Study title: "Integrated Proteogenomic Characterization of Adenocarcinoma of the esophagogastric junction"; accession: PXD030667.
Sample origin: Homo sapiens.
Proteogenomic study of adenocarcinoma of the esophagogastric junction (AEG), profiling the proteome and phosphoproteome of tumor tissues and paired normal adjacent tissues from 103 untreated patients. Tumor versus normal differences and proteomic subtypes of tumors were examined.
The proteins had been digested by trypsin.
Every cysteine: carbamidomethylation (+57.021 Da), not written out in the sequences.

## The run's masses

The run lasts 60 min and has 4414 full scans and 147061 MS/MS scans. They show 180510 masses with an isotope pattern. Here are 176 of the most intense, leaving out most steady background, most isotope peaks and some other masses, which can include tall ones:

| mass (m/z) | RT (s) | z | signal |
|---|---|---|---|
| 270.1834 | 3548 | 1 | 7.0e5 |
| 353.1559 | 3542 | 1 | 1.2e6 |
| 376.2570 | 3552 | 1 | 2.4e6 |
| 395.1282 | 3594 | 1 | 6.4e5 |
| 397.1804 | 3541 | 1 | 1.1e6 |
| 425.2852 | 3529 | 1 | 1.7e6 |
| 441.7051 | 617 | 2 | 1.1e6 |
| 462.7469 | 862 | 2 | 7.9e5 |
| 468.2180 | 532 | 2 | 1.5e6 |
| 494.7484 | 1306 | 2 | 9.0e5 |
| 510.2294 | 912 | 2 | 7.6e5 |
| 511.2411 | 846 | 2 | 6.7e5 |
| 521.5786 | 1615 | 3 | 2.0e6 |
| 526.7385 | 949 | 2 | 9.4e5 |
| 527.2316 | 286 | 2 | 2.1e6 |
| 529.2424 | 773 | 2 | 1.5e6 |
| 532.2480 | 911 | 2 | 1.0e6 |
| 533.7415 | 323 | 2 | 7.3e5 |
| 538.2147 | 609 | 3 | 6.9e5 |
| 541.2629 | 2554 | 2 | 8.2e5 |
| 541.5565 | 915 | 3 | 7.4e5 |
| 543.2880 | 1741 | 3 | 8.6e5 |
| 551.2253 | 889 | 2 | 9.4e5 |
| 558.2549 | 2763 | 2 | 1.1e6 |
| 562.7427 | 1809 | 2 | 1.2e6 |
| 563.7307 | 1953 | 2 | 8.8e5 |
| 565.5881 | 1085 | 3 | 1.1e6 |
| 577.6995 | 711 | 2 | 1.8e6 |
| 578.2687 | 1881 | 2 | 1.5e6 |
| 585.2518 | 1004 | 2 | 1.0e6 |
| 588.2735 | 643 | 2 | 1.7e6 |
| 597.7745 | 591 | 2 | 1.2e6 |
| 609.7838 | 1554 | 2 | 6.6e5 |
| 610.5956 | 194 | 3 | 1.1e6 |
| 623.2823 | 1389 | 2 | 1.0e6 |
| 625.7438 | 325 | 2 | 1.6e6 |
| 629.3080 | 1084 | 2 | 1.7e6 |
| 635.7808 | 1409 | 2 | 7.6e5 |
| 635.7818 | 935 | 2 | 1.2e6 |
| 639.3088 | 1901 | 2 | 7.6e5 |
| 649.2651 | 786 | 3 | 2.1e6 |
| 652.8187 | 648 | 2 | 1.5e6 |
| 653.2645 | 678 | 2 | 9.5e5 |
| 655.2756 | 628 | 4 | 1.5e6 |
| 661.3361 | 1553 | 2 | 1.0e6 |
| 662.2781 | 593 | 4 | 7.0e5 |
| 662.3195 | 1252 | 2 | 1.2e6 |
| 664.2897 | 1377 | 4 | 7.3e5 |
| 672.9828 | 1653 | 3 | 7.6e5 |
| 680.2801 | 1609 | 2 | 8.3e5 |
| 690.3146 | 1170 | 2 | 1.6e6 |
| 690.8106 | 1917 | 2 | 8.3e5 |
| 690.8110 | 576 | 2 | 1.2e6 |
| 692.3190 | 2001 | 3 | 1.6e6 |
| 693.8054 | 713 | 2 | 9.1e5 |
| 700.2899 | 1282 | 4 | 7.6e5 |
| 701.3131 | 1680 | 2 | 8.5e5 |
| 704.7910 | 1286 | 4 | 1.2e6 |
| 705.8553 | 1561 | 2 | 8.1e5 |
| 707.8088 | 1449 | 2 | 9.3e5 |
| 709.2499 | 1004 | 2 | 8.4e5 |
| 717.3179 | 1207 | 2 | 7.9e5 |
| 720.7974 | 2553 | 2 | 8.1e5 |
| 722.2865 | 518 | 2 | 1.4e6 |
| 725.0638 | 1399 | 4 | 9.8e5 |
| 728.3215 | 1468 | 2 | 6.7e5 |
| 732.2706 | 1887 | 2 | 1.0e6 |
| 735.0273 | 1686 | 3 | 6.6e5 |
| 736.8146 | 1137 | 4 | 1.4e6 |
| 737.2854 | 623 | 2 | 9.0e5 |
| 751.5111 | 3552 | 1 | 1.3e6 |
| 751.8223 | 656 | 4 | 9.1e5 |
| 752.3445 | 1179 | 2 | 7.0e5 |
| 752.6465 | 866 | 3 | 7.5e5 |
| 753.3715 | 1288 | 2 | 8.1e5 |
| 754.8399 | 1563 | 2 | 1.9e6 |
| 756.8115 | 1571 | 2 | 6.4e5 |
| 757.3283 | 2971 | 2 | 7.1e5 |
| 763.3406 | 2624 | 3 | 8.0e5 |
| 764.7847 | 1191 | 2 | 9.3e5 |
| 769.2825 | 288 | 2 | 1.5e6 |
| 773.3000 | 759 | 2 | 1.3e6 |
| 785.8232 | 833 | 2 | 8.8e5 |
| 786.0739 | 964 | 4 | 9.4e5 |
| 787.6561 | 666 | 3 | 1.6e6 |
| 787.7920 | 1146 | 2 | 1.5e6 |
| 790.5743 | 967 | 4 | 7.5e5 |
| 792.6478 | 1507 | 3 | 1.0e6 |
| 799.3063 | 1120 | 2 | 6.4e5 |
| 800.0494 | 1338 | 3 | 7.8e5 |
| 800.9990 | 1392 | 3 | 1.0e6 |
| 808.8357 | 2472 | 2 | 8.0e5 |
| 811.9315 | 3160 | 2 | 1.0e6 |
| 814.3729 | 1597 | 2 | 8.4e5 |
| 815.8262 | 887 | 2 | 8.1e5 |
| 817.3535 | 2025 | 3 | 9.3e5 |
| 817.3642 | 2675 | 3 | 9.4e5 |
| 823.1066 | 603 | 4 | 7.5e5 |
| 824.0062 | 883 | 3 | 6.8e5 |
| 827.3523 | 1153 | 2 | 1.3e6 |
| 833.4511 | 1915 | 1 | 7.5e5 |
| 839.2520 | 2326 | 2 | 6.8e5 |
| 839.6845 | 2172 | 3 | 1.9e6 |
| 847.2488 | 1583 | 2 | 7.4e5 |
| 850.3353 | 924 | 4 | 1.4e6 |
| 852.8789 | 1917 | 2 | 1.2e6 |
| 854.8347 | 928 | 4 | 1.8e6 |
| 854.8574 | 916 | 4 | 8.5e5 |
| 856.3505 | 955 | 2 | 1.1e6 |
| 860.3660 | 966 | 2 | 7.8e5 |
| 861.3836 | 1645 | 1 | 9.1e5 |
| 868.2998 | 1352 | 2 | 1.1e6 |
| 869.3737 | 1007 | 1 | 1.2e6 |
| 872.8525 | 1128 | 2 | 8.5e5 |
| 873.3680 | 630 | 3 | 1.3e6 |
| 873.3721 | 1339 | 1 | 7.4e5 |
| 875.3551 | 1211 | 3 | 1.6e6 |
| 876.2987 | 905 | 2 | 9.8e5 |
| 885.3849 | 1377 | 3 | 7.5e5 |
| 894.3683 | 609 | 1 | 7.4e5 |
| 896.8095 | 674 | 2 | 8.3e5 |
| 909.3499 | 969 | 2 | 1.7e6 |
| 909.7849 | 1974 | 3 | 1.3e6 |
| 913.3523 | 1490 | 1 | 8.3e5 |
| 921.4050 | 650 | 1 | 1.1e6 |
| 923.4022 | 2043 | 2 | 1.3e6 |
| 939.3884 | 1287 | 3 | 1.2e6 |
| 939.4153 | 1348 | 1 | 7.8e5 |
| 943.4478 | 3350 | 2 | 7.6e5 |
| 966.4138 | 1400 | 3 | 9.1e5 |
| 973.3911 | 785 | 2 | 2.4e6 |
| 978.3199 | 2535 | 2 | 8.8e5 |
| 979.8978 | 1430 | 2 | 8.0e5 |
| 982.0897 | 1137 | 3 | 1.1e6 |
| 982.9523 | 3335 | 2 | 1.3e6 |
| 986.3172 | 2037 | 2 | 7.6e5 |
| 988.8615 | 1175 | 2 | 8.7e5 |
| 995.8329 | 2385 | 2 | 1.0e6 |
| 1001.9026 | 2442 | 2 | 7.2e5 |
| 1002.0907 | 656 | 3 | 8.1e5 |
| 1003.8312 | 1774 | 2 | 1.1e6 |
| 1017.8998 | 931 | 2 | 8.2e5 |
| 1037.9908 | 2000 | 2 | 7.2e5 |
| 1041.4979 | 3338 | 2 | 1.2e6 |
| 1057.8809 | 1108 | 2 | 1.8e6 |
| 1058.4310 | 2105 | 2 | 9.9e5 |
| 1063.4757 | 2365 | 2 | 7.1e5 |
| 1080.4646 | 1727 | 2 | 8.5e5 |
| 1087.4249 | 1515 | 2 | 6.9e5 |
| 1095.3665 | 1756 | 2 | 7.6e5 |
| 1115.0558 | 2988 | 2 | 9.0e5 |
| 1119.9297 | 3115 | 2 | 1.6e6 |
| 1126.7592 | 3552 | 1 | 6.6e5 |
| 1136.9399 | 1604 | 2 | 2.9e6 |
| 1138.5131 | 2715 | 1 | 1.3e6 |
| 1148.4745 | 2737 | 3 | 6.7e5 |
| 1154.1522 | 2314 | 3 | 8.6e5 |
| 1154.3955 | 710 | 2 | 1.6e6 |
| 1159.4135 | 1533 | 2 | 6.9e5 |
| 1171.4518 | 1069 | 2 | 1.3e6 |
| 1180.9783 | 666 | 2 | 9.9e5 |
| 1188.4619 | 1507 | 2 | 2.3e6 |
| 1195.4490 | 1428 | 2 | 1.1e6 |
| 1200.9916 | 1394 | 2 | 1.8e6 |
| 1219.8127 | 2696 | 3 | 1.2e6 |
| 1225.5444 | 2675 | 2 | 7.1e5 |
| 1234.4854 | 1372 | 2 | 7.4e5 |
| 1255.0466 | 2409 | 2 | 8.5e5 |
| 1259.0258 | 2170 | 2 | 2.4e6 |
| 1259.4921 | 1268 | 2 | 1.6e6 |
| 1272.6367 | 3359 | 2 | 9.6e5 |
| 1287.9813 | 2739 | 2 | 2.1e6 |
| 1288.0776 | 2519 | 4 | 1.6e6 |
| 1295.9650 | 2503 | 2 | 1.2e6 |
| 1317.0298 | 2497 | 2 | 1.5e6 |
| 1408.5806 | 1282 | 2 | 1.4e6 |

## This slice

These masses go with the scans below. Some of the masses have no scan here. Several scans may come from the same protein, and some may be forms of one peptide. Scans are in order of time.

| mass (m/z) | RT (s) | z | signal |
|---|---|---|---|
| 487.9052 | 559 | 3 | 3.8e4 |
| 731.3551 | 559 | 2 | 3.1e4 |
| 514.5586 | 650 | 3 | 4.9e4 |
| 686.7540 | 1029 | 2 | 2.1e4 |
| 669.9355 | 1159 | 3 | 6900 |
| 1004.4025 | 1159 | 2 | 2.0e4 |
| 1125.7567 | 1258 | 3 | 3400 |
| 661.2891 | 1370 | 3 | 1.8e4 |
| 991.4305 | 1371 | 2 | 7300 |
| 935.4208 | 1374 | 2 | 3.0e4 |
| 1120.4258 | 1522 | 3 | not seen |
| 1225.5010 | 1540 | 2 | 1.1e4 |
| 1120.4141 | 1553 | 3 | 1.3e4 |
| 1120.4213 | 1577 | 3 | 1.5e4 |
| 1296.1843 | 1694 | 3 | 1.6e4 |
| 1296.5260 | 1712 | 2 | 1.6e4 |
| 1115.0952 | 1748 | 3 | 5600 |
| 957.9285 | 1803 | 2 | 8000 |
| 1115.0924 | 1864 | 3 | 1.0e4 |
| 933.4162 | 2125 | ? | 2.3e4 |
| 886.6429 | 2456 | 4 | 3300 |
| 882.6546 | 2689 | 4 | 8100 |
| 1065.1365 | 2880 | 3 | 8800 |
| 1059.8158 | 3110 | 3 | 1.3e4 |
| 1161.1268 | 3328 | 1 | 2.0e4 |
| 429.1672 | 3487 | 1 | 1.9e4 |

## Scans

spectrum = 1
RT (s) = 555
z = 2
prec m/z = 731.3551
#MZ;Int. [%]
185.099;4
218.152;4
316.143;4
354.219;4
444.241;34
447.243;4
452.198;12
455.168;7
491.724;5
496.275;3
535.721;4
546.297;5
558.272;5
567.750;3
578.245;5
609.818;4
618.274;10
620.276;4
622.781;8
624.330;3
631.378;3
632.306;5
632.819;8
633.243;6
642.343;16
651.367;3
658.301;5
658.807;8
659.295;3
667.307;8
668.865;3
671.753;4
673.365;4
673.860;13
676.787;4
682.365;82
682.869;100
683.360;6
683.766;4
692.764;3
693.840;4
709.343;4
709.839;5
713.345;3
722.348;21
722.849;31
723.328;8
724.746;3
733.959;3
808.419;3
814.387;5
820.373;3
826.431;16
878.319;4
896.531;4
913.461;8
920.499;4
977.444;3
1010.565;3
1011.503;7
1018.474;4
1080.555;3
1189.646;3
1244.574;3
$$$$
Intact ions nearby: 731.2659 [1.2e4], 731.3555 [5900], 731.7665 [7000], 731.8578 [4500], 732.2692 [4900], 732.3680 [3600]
Call: KRS[+79.9663]PSPSPTPEAK
Confidence: confident, 98%
Assigned peaks: 218.152 [y2+], 444.241 [y4+], 642.343 [y6+], 826.431 [y8+], 913.461 [y9+], 667.307 [y12++], 452.198 [b3+], 820.373 [b7+], 1018.474 [b9+], 558.272 [b10++], 1244.574 [b11+], 622.781 [b11++], 658.301 [b12++], 624.330 [y6-H2O+], 808.419 [y8-H2O+], 658.807 [y12-NH3++], 354.219 [b3-H3PO4+], 618.274 [b5-H2O+], 920.499 [b9-H3PO4+], 682.365 [precursor-H3PO4++], 722.348 [precursor-H2O++], 722.849 [precursor-NH3++], 682.869 [precursor-H3PO4++ isotope]

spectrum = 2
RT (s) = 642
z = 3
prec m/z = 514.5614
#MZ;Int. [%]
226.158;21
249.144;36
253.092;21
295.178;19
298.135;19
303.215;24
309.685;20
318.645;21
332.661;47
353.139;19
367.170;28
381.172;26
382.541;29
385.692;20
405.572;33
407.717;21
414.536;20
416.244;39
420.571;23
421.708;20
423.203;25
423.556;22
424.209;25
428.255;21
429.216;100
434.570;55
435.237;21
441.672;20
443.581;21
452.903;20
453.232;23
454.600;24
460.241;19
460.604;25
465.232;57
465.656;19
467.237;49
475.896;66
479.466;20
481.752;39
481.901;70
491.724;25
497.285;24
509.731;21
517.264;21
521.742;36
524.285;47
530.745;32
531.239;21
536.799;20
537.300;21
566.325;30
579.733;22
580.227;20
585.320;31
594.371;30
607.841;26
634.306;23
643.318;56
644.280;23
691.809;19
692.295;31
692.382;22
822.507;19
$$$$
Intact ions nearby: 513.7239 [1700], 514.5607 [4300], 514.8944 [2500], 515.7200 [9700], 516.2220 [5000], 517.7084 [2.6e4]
Call: KRSPS[+79.9663]PS[+79.9663]PTPEAK
Confidence: doubtful, 15%
Alternative assignments: KRSPSPS[+79.9663]PT[+79.9663]PEAK [doubtful, 10%]; KRS[+79.9663]PSPS[+79.9663]PTPEAK [doubtful, 5%]; KRSPS[+79.9663]PSPT[+79.9663]PEAK [doubtful, 5%]
Assigned peaks for the leading candidate: 318.645 [b5++], 367.170 [b6++], 441.672 [b7-H2O++], 481.901 [precursor-H3PO4+++]

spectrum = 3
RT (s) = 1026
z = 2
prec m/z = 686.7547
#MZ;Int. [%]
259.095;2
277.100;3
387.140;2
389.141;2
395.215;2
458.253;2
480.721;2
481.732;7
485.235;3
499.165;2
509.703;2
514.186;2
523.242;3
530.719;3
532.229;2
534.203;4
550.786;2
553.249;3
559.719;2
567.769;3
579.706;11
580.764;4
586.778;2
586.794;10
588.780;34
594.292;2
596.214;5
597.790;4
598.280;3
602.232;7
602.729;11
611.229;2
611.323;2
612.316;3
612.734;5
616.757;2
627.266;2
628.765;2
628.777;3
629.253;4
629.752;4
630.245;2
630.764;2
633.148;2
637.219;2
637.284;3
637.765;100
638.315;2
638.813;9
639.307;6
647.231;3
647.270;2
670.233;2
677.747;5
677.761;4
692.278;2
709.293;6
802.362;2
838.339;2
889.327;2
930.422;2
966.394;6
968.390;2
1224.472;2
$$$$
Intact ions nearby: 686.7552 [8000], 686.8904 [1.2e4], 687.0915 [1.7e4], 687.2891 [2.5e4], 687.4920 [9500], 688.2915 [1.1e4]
Call: unknown

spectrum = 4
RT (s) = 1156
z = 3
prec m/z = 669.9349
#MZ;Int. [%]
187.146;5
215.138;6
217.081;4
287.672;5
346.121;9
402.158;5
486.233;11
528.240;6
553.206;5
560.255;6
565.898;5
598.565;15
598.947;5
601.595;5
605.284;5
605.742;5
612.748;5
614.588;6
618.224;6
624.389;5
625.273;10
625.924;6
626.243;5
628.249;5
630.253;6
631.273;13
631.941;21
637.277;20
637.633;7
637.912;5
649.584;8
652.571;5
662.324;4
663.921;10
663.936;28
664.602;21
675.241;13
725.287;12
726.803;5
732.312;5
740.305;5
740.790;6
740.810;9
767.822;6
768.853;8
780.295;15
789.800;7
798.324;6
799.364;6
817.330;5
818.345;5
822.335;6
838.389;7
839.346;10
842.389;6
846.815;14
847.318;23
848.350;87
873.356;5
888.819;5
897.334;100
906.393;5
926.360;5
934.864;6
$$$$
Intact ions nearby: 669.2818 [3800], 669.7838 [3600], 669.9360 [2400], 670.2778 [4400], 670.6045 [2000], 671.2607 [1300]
Call: TLTDEVNS[+79.9663]PDS[+79.9663]DRRDK
Confidence: confident, 99%
Assigned peaks: 287.672 [y4++], 618.224 [y9++], 675.241 [y10++], 846.815 [y13++], 897.334 [y14++], 215.138 [b2+], 560.255 [b5+], 740.305 [y12-H3PO4++], 780.295 [y12-H2O++], 848.350 [y14-H3PO4++], 888.819 [y14-NH3++], 842.389 [b8-H3PO4+], 187.146 [a2+], 637.277 [precursor-H3PO4+++], 663.936 [precursor-H2O+++], 217.081 [int TD], 346.121 [int TDE], 847.318 [y13++ isotope]

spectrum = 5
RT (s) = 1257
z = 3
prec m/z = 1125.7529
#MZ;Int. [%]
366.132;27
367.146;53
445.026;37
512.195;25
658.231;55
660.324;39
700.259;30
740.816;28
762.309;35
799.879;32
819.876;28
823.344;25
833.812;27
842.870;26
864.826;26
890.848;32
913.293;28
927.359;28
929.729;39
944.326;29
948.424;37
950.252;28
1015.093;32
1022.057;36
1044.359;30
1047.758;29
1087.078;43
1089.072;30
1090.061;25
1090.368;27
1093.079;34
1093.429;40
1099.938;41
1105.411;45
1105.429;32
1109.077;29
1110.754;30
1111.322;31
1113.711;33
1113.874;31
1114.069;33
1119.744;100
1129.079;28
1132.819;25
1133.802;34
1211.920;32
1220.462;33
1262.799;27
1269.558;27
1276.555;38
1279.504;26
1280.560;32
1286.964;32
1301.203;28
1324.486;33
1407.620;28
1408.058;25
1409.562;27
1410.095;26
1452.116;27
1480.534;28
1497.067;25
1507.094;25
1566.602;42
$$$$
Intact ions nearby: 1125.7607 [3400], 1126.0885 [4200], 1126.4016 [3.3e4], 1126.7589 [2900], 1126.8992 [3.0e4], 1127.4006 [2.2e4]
Call: GGTM[+15.9949]TDLDEQEDESM[+15.9949]ETTGKDEDENS[+79.9663]TGNK
Confidence: tentative, 40%
Alternative assignments: GGTM[+15.9949]TDLDEQEDESM[+15.9949]ETTGKDEDENST[+79.9663]GNK [doubtful, 20%]
Assigned peaks for the leading candidate: 700.259 [y6+], 944.326 [y8+], 1220.462 [y21++], 1507.094 [y26++], 1211.920 [y21-NH3++], 1480.534 [b27-H3PO4++], 1093.079 [precursor-H3PO4+++], 1119.744 [precursor-H2O+++]

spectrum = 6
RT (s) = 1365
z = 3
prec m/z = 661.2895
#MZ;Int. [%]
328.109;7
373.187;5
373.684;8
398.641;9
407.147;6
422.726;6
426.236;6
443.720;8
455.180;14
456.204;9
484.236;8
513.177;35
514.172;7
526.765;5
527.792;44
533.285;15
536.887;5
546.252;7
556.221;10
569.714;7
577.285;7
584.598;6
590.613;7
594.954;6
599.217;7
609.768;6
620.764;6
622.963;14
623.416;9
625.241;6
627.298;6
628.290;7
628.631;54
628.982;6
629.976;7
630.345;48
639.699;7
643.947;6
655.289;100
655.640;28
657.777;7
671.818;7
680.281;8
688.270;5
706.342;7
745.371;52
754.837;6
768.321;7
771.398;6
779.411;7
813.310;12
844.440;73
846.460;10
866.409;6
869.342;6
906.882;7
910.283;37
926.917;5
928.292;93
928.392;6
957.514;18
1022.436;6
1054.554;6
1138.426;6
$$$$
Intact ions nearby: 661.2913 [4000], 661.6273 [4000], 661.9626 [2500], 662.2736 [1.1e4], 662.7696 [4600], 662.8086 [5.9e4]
Call: ESEKS[+79.9663]DGDPIVDPEKEK
Confidence: leaning, 75%
Alternative assignments: ES[+79.9663]EKSDGDPIVDPEKEK [doubtful, 20%]
Assigned peaks for the leading candidate: 533.285 [y4+], 630.345 [y5+], 745.371 [y6+], 373.187 [y6++], 844.440 [y7+], 422.726 [y7++], 957.514 [y8+], 527.792 [y9++], 754.837 [y13++], 546.252 [y14+++], 926.917 [y16++], 928.292 [b8+], 513.177 [b9++], 1138.426 [b10+], 569.714 [b10++], 328.109 [b3-H2O+], 456.204 [b4-H2O+], 910.283 [b8-H2O+], 628.631 [precursor-H3PO4+++], 655.289 [precursor-H2O+++], 484.236 [int PEKE]

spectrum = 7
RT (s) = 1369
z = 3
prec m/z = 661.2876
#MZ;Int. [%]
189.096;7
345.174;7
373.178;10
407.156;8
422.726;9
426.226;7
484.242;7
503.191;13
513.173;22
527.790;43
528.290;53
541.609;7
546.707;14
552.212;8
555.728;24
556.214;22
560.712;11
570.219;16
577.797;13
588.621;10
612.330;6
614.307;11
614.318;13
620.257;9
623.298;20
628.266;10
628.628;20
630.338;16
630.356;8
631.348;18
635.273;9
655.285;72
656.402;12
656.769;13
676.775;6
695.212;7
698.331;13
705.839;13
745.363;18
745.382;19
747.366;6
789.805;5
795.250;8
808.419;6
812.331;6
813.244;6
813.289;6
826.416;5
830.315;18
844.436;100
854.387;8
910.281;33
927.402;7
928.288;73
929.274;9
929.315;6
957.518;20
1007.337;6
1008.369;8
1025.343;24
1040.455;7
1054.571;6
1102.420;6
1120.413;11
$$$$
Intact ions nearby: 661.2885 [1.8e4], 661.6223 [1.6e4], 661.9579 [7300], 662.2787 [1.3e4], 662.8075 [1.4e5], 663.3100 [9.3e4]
Call: ESEKS[+79.9663]DGDPIVDPEKEK
Confidence: fairly confident, 85%
Assigned peaks: 630.338 [y5+], 745.363 [y6+], 844.436 [y7+], 422.726 [y7++], 957.518 [y8+], 1054.571 [y9+], 527.790 [y9++], 928.288 [b8+], 1025.343 [b9+], 513.173 [b9++], 789.805 [b14++], 612.330 [y5-H2O+], 826.416 [y7-H2O+], 705.839 [y13-H3PO4++], 795.250 [b7-H2O+], 830.315 [b8-H3PO4+], 910.281 [b8-H2O+], 1007.337 [b9-H2O+], 1040.455 [b10-H3PO4+], 1120.413 [b10-H2O+], 560.712 [b10-H2O++], 628.628 [precursor-H3PO4+++], 655.285 [precursor-H2O+++], 345.174 [int SEK], 528.290 [y9++ isotope]

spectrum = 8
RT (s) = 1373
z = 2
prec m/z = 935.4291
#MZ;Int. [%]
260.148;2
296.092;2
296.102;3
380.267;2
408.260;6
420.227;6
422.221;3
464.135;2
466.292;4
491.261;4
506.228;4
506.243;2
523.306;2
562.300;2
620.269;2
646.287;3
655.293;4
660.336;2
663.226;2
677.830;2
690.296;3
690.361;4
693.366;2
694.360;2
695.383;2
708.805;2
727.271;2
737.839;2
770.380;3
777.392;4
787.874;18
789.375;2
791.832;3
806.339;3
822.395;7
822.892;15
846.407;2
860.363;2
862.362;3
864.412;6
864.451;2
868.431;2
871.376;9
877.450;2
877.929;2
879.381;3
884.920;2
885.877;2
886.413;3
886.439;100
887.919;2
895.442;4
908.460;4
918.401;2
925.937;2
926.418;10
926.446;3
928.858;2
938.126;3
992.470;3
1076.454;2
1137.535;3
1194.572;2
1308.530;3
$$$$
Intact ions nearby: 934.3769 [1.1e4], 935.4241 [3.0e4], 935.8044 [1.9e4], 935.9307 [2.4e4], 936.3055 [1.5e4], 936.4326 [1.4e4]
Call: KS[+79.9663]PLGGGGGSGASSQAACLK
Confidence: confident, 99%
Assigned peaks: 420.227 [y3+], 491.261 [y4+], 562.300 [y5+], 690.361 [y6+], 777.392 [y7+], 864.412 [y8+], 992.470 [y10+], 787.874 [y18++], 871.376 [y19++], 296.102 [b2+], 506.243 [b4+], 620.269 [b6+], 1308.530 [b15+], 690.296 [b16++], 862.362 [b19++], 846.407 [y8-H2O+], 822.395 [y19-H3PO4++], 408.260 [b4-H3PO4+], 693.366 [b9-H3PO4+], 860.363 [b10-H2O+], 908.460 [b12-H3PO4+], 1076.454 [b13-NH3+], 886.439 [precursor-H3PO4++], 926.418 [precursor-H2O++]

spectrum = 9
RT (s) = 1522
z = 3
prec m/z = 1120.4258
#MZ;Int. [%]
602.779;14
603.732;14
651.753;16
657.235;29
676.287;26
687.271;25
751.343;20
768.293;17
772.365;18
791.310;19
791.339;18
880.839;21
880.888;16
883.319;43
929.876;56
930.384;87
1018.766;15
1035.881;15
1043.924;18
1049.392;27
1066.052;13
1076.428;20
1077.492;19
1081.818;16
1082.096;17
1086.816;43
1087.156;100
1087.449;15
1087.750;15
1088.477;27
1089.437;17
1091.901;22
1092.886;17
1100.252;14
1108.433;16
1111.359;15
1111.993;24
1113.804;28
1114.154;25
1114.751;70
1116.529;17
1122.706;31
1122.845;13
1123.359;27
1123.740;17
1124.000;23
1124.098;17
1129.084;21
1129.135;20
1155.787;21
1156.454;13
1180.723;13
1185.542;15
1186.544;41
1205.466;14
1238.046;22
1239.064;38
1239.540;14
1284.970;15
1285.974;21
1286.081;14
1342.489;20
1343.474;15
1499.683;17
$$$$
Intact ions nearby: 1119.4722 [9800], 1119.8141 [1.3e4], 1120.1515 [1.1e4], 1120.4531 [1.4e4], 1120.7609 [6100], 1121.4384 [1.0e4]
Call: GGTMTDLDEQEDESM[+15.9949]ETT[+79.9663]GKDEDENSTGNK
Confidence: doubtful, 20%
Alternative assignments: GGTMTDLDEQEDESM[+15.9949]ET[+79.9663]TGKDEDENSTGNK [doubtful, 20%]; GGTMTDLDEQEDES[+79.9663]M[+15.9949]ETTGKDEDENSTGNK [doubtful, 10%]; GGTMTDLDEQEDESM[+15.9949]ETTGKDEDENS[+79.9663]TGNK [doubtful, 5%]
Assigned peaks for the leading candidate: 1108.433 [y10+], 1091.901 [y19++], 1284.970 [y22++], 1342.489 [y23++], 676.287 [b7+], 791.310 [b8+], 1087.750 [precursor-H3PO4+++], 1114.751 [precursor-NH3+++]

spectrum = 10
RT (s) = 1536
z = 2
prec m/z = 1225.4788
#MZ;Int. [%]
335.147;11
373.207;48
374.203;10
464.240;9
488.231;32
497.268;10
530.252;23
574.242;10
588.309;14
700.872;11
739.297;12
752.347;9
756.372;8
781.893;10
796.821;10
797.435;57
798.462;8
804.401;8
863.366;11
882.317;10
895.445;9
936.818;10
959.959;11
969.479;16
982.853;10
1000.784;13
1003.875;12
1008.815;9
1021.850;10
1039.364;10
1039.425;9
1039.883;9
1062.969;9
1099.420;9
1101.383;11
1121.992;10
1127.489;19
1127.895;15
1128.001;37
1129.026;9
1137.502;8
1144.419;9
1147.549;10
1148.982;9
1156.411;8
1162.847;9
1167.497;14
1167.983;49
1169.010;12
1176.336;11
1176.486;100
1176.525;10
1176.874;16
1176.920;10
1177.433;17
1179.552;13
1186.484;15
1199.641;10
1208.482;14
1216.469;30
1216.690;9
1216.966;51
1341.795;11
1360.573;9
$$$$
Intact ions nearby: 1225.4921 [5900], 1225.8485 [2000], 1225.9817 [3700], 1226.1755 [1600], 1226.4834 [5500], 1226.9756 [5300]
Call: EGDSEKES[+79.9663]EKS[+79.9663]DGDPIVDPEK
Confidence: doubtful, 35%
Alternative assignments: EGDS[+79.9663]EKESEKS[+79.9663]DGDPIVDPEK [doubtful, 10%]
Assigned peaks for the leading candidate: 373.207 [y3+], 488.231 [y4+], 797.435 [y7+], 969.479 [y9+], 1039.364 [b18++], 895.445 [y8-NH3+], 1176.486 [precursor-H3PO4++], 1216.469 [precursor-H2O++], 1216.966 [precursor-NH3++]

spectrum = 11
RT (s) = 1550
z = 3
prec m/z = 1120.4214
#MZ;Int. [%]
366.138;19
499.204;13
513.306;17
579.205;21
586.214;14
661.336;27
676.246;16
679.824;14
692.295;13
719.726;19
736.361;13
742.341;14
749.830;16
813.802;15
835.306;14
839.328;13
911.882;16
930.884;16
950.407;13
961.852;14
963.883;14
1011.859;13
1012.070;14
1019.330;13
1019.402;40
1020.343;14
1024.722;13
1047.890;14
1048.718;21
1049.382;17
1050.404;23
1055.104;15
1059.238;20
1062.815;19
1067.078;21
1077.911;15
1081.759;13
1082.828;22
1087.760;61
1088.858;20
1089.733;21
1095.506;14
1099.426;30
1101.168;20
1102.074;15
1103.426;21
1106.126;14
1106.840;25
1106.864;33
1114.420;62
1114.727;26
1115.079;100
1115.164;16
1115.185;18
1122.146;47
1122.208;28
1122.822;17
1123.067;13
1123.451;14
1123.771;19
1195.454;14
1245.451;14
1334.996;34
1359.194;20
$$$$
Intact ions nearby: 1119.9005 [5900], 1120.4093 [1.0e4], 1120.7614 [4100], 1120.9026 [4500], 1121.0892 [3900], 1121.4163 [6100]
Call: GGTM[+15.9949]TDLDEQEDESMETTGKDEDENS[+79.9663]TGNK
Confidence: doubtful, 35%
Alternative assignments: GGTM[+15.9949]TDLDEQEDESMETTGKDEDENST[+79.9663]GNK [doubtful, 10%]; GGTM[+15.9949]TDLDEQEDESMETT[+79.9663]GKDEDENSTGNK [doubtful, 5%]; GGTM[+15.9949]TDLDEQEDESMET[+79.9663]TGKDEDENSTGNK [doubtful, 5%]
Assigned peaks for the leading candidate: 586.214 [y5+], 961.852 [y17++], 579.205 [b6+], 692.295 [b7+], 1099.426 [y20-H3PO4++], 1077.911 [b20-NH3++], 1087.760 [precursor-H3PO4+++], 1114.420 [precursor-H2O+++], 1114.727 [precursor-NH3+++]

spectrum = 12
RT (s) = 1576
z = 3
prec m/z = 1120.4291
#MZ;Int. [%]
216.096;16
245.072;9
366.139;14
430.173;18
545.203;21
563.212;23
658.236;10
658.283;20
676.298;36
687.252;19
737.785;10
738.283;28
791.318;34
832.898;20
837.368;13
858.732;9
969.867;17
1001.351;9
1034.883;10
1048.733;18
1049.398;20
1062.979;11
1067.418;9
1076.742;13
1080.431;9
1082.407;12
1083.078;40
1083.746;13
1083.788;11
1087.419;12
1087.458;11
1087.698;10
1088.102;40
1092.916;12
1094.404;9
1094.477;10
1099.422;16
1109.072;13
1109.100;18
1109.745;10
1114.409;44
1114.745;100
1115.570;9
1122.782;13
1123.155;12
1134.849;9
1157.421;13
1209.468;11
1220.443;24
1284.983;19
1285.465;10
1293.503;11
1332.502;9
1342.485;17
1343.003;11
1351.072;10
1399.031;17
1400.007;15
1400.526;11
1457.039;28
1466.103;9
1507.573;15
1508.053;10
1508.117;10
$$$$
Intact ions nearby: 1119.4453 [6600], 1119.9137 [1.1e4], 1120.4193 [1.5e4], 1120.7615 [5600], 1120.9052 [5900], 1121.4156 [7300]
Call: GGTMTDLDEQEDESM[+15.9949]ETTGKDEDENS[+79.9663]TGNK
Confidence: tentative, 60%
Alternative assignments: GGTMTDLDEQEDESM[+15.9949]ETTGKDEDENST[+79.9663]GNK [doubtful, 25%]
Assigned peaks for the leading candidate: 687.252 [y12++], 737.785 [y13++], 969.867 [y17++], 1220.443 [y21++], 1284.983 [y22++], 1342.485 [y23++], 1399.031 [y24++], 1082.407 [y28+++], 216.096 [b3+], 563.212 [b6+], 676.298 [b7+], 791.318 [b8+], 1293.503 [y23-H3PO4++], 430.173 [b5-H2O+], 545.203 [b6-H2O+], 658.283 [b7-H2O+], 1114.409 [precursor-H2O+++], 1114.745 [precursor-NH3+++]

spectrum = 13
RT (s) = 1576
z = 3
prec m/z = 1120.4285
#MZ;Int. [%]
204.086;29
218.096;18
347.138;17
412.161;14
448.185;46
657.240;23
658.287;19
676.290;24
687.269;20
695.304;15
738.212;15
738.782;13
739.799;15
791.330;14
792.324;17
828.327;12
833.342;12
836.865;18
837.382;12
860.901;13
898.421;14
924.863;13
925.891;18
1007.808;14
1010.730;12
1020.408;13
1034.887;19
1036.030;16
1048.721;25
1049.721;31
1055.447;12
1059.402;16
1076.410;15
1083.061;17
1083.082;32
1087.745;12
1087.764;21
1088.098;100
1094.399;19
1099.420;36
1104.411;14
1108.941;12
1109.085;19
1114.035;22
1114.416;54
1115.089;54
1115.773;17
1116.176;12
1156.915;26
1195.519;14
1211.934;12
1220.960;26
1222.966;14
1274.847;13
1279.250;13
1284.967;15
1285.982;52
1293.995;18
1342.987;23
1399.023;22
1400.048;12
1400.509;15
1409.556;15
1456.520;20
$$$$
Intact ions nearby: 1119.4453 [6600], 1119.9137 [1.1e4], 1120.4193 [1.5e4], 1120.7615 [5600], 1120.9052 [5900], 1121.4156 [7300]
Call: GGTMTDLDEQEDESM[+15.9949]ETTGKDEDENS[+79.9663]TGNK
Confidence: tentative, 40%
Alternative assignments: GGTMTDLDEQEDESM[+15.9949]ETTGKDEDENST[+79.9663]GNK [doubtful, 15%]
Assigned peaks for the leading candidate: 687.269 [y12++], 1284.967 [y22++], 1399.023 [y24++], 1456.520 [y25++], 1048.721 [y27+++], 347.138 [b4+], 448.185 [b5+], 676.290 [b7+], 791.330 [b8+], 1211.934 [y21-NH3++], 658.287 [b7-H2O+], 1087.764 [precursor-H3PO4+++], 1114.416 [precursor-H2O+++]

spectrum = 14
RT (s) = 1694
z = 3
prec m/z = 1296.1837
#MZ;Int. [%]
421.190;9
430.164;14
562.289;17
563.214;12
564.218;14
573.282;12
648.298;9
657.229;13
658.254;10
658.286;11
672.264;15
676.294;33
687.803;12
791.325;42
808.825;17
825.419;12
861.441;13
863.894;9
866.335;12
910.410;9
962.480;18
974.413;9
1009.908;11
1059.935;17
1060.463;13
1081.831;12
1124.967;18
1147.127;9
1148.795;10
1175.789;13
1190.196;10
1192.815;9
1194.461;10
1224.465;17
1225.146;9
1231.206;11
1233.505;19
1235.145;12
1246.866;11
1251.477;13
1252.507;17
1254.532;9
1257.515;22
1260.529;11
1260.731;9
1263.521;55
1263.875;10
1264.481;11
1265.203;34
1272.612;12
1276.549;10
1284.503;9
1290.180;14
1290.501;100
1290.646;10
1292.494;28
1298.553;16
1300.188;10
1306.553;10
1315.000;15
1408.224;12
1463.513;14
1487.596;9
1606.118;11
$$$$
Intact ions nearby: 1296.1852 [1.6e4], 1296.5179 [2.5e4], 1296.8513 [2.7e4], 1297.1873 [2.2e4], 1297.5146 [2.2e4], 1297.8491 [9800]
Call: GGTMTDLDEQEDESMETTGKDEDENS[+79.9663]TGNKGEQTK
Confidence: fairly confident, 85%
Alternative assignments: GGTMTDLDEQEDESMETTGKDEDENST[+79.9663]GNKGEQTK [doubtful, 5%]
Assigned peaks for the leading candidate: 562.289 [y5+], 861.441 [y8+], 962.480 [y9+], 1487.596 [y13+], 808.825 [y14++], 866.335 [y15++], 1059.935 [y19++], 1233.505 [y22++], 1606.118 [y28++], 563.214 [b6+], 676.294 [b7+], 791.325 [b8+], 1292.494 [b12+], 573.282 [y11-H3PO4++], 1306.553 [y24-H3PO4++], 658.286 [b7-H2O+], 648.298 [a7+], 1263.521 [precursor-H3PO4+++], 1290.180 [precursor-H2O+++], 1290.501 [precursor-NH3+++]

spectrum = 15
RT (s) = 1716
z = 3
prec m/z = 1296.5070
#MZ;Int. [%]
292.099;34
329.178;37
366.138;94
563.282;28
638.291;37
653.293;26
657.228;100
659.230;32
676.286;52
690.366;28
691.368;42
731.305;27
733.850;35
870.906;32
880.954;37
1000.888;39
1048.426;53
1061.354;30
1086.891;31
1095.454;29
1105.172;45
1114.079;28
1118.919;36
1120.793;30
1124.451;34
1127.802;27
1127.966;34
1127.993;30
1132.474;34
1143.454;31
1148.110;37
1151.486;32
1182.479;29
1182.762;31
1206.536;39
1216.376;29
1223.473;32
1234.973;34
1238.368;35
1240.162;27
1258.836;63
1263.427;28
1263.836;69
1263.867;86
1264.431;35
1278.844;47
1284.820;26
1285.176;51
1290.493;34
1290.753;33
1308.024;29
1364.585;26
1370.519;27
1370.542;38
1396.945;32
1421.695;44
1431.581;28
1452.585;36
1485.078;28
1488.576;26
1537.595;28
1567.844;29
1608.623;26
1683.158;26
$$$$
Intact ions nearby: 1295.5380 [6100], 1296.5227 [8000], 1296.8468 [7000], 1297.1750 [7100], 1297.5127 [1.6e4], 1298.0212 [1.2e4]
Call: GGTMTDLDEQEDESMETTGKDEDENS[+79.9663]TGNKGEQTK picked at isotope +1
Confidence: doubtful, 20%
Alternative assignments: GGTMTDLDEQEDESMETTGKDEDENSTGNKGEQT[+79.9663]K picked at isotope +1 [doubtful, 10%]; GGTMTDLDEQEDESMETTGKDEDENST[+79.9663]GNKGEQTK picked at isotope +1 [doubtful, 10%]
Assigned peaks for the leading candidate: 690.366 [y6+], 1124.451 [y20++], 676.286 [b7+], 1048.426 [b10+], 1000.888 [y18-NH3++], 1370.519 [b25-H2O++], 1683.158 [b31-NH3++], 1290.493 [precursor-NH3+++], 691.368 [y6+ isotope]

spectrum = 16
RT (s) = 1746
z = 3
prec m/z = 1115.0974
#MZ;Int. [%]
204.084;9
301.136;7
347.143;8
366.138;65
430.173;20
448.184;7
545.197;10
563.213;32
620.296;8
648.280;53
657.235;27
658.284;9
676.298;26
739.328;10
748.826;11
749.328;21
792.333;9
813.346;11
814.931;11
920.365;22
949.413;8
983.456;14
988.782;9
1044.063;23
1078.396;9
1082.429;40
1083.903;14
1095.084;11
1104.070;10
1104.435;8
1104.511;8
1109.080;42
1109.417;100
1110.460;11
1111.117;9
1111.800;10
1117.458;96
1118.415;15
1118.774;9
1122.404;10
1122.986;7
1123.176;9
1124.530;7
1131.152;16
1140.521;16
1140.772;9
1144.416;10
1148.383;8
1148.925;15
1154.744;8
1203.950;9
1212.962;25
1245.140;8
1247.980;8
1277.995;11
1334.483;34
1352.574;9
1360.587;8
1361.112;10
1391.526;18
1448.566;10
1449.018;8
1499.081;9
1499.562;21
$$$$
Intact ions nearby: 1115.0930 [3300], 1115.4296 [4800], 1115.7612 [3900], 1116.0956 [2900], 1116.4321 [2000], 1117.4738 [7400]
Call: GGTMTDLDEQEDESMET[+79.9663]TGKDEDENSTGNK
Confidence: tentative, 40%
Alternative assignments: GGTMTDLDEQEDESMETT[+79.9663]GKDEDENSTGNK [tentative, 40%]; GGTMTDLDEQEDES[+79.9663]METTGKDEDENSTGNK [doubtful, 5%]
Assigned peaks for the leading candidate: 620.296 [y6+], 749.328 [y7+], 1083.903 [y19++], 1334.483 [y23++], 1448.566 [y25++], 1499.081 [y26++], 347.143 [b4+], 448.184 [b5+], 563.213 [b6+], 676.298 [b7+], 920.365 [b9+], 1118.415 [b20++], 739.328 [y14-H3PO4++], 1203.950 [y21-NH3++], 430.173 [b5-H2O+], 545.197 [b6-H2O+], 658.284 [b7-H2O+], 1082.429 [precursor-H3PO4+++], 1109.080 [precursor-H2O+++], 1109.417 [precursor-NH3+++]

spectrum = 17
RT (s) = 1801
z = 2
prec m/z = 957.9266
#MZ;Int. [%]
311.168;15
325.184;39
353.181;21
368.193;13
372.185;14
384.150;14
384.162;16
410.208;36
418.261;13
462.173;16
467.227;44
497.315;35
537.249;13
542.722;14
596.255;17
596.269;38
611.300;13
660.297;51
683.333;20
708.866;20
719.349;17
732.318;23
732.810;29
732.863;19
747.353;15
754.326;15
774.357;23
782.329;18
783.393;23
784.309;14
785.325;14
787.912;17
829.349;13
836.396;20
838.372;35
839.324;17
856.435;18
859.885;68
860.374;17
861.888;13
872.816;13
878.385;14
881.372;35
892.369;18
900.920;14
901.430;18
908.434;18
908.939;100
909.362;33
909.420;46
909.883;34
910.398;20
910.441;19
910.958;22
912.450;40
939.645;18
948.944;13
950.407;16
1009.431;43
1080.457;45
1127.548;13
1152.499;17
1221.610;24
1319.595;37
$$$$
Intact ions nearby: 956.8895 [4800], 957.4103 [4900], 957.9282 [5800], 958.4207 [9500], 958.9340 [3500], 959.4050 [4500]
Call: [-17.0265]-QAGIGGEPAAAGAGCS[+79.9663]PRPK
Confidence: fairly confident, 90%
Assigned peaks: 497.315 [y4+], 881.372 [y7+], 1009.431 [y9+], 1080.457 [y10+], 1319.595 [y13+], 660.297 [y13++], 838.372 [y17++], 353.181 [b4+], 410.208 [b5+], 467.227 [b6+], 596.269 [b7+], 783.393 [y7-H3PO4+], 1221.610 [y13-H3PO4+], 611.300 [y13-H3PO4++], 732.863 [y16-H3PO4++], 908.939 [precursor-H3PO4++], 368.193 [int PAAAG]

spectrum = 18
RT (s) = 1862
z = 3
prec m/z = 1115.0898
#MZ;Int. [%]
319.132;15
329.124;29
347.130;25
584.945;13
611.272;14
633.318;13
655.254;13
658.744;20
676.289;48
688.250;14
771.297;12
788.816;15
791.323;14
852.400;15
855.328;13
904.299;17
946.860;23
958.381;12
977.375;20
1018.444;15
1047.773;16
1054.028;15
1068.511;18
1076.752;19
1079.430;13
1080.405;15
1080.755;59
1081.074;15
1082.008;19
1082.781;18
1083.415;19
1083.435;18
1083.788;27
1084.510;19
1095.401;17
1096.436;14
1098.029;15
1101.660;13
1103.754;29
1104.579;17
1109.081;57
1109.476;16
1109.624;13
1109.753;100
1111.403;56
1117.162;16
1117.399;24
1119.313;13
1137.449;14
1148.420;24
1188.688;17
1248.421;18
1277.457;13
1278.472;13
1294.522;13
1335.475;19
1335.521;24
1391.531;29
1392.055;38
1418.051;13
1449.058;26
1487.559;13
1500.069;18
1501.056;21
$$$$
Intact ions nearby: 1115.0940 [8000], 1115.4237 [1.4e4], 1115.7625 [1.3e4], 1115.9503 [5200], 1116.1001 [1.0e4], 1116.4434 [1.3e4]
Call: GGTMTDLDEQEDESMETTGKDEDENS[+79.9663]TGNK
Confidence: doubtful, 30%
Alternative assignments: GGTMTDLDEQEDESMETT[+79.9663]GKDEDENSTGNK [doubtful, 10%]; GGTMTDLDEQEDESMET[+79.9663]TGKDEDENSTGNK [doubtful, 10%]; GGTMTDLDEQEDESMETTGKDEDENST[+79.9663]GNK [doubtful, 5%]
Assigned peaks for the leading candidate: 658.744 [y11++], 1148.420 [y20++], 676.289 [b7+], 791.323 [b8+], 329.124 [b4-H2O+], 1109.081 [precursor-H2O+++]

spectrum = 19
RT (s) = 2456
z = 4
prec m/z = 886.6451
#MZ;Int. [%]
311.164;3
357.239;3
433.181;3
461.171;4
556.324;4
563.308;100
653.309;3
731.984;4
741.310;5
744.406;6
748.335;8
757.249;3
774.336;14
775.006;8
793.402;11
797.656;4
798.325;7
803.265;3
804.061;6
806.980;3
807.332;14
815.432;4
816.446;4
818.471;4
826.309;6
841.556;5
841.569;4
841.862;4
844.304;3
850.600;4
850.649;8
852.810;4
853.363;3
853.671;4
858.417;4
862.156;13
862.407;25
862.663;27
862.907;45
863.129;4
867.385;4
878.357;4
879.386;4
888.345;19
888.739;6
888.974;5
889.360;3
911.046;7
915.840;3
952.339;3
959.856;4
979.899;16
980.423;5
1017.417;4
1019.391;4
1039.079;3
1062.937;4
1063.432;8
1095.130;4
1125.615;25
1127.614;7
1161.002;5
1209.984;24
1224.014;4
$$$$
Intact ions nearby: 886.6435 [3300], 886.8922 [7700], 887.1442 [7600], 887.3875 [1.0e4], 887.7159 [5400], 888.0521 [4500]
Call: GHREEEQEDLTKDM[+15.9949]DEPS[+79.9663]PVPNVEEVTLPK
Confidence: tentative, 60%
Assigned peaks: 1125.615 [y10+], 563.308 [y10++], 793.402 [y14++], 979.899 [b16++], 1209.984 [b20++], 744.406 [y14-H3PO4++], 980.423 [y17-NH3++], 1062.937 [b18-H3PO4++], 1161.002 [b20-H3PO4++], 862.156 [precursor-H3PO4++++], 862.407 [precursor-H3PO4++++ isotope], 862.663 [precursor-H3PO4++++ 2nd isotope], 862.907 [precursor-H3PO4++++ 3rd isotope], 1063.432 [b18-H3PO4++ isotope]

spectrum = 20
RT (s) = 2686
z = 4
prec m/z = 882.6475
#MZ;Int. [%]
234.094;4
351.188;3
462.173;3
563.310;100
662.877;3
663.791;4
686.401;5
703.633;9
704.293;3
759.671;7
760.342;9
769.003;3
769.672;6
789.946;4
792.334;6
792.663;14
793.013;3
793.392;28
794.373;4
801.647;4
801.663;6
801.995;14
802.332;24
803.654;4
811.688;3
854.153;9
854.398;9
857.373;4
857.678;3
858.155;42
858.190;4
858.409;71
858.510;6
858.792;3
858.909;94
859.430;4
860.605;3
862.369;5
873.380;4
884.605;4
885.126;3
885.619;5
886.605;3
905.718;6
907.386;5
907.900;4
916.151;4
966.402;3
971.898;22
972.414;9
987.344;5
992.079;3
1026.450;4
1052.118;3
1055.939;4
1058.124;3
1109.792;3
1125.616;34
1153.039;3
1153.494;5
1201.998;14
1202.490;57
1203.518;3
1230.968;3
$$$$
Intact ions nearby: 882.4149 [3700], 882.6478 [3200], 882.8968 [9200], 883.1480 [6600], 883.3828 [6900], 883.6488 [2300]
Call: GHREEEQEDLTKDMDEPS[+79.9663]PVPNVEEVTLPK
Confidence: tentative, 60%
Assigned peaks: 686.401 [y6+], 1125.616 [y10+], 563.310 [y10++], 793.392 [y14++], 1153.039 [y20++], 351.188 [b3+], 907.386 [b15++], 971.898 [b16++], 1201.998 [b20++], 801.663 [b20+++], 858.155 [precursor-H3PO4++++], 801.995 [b20+++ isotope], 802.332 [b20+++ 2nd isotope], 858.409 [precursor-H3PO4++++ isotope]

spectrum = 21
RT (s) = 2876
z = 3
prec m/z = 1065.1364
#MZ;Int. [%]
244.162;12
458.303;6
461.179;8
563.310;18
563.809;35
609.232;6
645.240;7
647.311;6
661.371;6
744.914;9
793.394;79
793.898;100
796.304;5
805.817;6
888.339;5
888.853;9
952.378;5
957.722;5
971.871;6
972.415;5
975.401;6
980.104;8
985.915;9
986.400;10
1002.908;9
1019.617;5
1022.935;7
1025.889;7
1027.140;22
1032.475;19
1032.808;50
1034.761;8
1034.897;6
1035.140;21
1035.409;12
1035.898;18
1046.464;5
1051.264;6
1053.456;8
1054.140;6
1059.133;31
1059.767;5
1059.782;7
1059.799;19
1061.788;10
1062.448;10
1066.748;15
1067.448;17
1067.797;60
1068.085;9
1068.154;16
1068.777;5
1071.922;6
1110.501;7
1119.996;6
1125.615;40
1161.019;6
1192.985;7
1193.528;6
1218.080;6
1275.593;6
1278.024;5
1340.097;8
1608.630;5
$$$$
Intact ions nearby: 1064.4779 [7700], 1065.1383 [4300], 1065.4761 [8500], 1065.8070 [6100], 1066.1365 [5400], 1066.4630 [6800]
Call: EEEQEDLTKDM[+15.9949]DEPS[+79.9663]PVPNVEEVTLPK
Confidence: fairly confident, 90%
Assigned peaks: 244.162 [y2+], 458.303 [y4+], 1125.615 [y10+], 563.310 [y10++], 661.371 [y12++], 793.394 [y14++], 1046.464 [y18++], 1110.501 [y19++], 1161.019 [y20++], 645.240 [b5+], 1608.630 [b13+], 1034.897 [b17++], 796.304 [b13-NH3++], 985.915 [b17-H3PO4++], 1025.889 [b17-H2O++], 1032.475 [precursor-H3PO4+++], 1059.133 [precursor-H2O+++], 461.179 [int PS[+79.9663]PV], 793.898 [y14++ isotope], 1032.808 [precursor-H3PO4+++ isotope]

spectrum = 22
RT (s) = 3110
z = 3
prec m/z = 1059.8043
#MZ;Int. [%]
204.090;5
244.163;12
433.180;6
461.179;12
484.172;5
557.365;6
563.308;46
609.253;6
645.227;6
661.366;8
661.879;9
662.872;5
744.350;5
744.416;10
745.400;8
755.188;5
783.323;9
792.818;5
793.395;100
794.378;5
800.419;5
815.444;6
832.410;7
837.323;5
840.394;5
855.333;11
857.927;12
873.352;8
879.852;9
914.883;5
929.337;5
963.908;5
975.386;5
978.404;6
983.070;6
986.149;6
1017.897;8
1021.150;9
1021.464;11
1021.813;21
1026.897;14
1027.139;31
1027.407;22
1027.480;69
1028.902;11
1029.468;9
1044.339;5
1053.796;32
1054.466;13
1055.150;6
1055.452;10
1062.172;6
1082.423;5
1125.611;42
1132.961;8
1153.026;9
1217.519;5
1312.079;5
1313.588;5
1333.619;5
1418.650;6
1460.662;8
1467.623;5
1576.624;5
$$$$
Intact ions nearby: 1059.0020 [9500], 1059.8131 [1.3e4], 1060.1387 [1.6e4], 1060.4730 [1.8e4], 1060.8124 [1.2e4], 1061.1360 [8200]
Relative to scan 21, this peptide measures about 16.00 Da lighter. Recurring here: scan 21's b5+, y2+, y10+, y10++, y12++ and y14++. Moved by the same mass, divided by the ion's charge: scan 21's b17++ to 1026.897, y20++ to 1153.026.
Call: EEEQEDLTKDMDEPS[+79.9663]PVPNVEEVTLPK
Confidence: fairly confident, 90%
Assigned peaks: 244.163 [y2+], 557.365 [y5+], 815.444 [y7+], 1125.611 [y10+], 563.308 [y10++], 661.366 [y12++], 793.395 [y14++], 857.927 [y15++], 1153.026 [y20++], 645.227 [b5+], 873.352 [b7+], 1217.519 [b10+], 609.253 [b10++], 1026.897 [b17++], 1467.623 [b25++], 744.416 [y14-H3PO4++], 1029.468 [y18-H2O++], 855.333 [b7-H2O+], 879.852 [b15-H3PO4++], 1017.897 [b17-H2O++], 1418.650 [b25-H3PO4++], 1027.139 [precursor-H3PO4+++], 1053.796 [precursor-H2O+++], 461.179 [int PS[+79.9663]PV], 1027.407 [b17++ isotope], 1027.480 [precursor-H3PO4+++ isotope]

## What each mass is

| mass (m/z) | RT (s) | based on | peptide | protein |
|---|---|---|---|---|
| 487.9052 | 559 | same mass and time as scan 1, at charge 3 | KRS[+79.9663]PSPSPTPEAK | SMARCC2 |
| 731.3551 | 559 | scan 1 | KRS[+79.9663]PSPSPTPEAK | SMARCC2 |
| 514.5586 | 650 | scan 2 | KRSPS[+79.9663]PS[+79.9663]PTPEAK (only a guess) | SMARCC2, if the peptide is right |
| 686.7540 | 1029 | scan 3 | no label | - |
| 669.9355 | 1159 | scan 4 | TLTDEVNS[+79.9663]PDS[+79.9663]DRRDK | SMARCC2 |
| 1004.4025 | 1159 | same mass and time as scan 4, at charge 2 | TLTDEVNS[+79.9663]PDS[+79.9663]DRRDK | SMARCC2 |
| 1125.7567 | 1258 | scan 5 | GGTM[+15.9949]TDLDEQEDESM[+15.9949]ETTGKDEDENS[+79.9663]TGNK (only a guess) | SMARCC2, if the peptide is right |
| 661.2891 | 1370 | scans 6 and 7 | ESEKS[+79.9663]DGDPIVDPEKEK | SMARCC2 |
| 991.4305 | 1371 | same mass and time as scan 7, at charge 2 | ESEKS[+79.9663]DGDPIVDPEKEK | SMARCC2 |
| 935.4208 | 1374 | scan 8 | KS[+79.9663]PLGGGGGSGASSQAACLK | MSL1 |
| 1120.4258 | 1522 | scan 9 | GGTMTDLDEQEDESM[+15.9949]ETT[+79.9663]GKDEDENSTGNK (only a guess) | SMARCC2, if the peptide is right |
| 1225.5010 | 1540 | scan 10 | EGDSEKES[+79.9663]EKS[+79.9663]DGDPIVDPEK (only a guess) | SMARCC2, if the peptide is right |
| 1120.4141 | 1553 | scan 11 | GGTM[+15.9949]TDLDEQEDESMETTGKDEDENS[+79.9663]TGNK (only a guess) | SMARCC2, if the peptide is right |
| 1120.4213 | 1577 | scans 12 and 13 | GGTMTDLDEQEDESM[+15.9949]ETTGKDEDENS[+79.9663]TGNK (site uncertain) | SMARCC2 |
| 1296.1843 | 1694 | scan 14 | GGTMTDLDEQEDESMETTGKDEDENS[+79.9663]TGNKGEQTK (site uncertain) | SMARCC2 |
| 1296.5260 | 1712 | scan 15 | GGTMTDLDEQEDESMETTGKDEDENS[+79.9663]TGNKGEQTK picked at isotope +1 (only a guess) | SMARCC2, if the peptide is right |
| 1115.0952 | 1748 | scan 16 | GGTMTDLDEQEDESMET[+79.9663]TGKDEDENSTGNK (site uncertain) | SMARCC2 |
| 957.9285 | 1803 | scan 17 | [-17.0265]-QAGIGGEPAAAGAGCS[+79.9663]PRPK | MSL1 |
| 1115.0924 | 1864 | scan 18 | GGTMTDLDEQEDESMETTGKDEDENS[+79.9663]TGNK (only a guess) | SMARCC2, if the peptide is right |
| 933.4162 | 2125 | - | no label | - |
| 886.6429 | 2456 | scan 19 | GHREEEQEDLTKDM[+15.9949]DEPS[+79.9663]PVPNVEEVTLPK (uncertain) | SMARCC2, if the peptide is right |
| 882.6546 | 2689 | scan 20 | GHREEEQEDLTKDMDEPS[+79.9663]PVPNVEEVTLPK (uncertain) | SMARCC2, if the peptide is right |
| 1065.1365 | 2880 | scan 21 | EEEQEDLTKDM[+15.9949]DEPS[+79.9663]PVPNVEEVTLPK | SMARCC2 |
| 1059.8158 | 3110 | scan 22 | EEEQEDLTKDMDEPS[+79.9663]PVPNVEEVTLPK | SMARCC2 |
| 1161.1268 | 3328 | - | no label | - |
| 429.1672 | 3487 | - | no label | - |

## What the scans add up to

- Scans 1, 4, 6, 7, 12, 14, 16, 21 and 22: 6 peptides of SWI/SNF complex subunit SMARCC2 (SMARCC2, Q8TAQ2). These scans cover residues 276-291, 300-312, 333-359, 374-408 and 809-825 of its 1214 residues. Scans 2, 5, 9, 10, 11, 13, 15, 18, 19 and 20 may belong here too.
- Scans 8 and 17: 2 peptides of Male-specific lethal 1 homolog (MSL1, Q68DK7). These scans cover residues 111-130 and 204-223 of its 614 residues.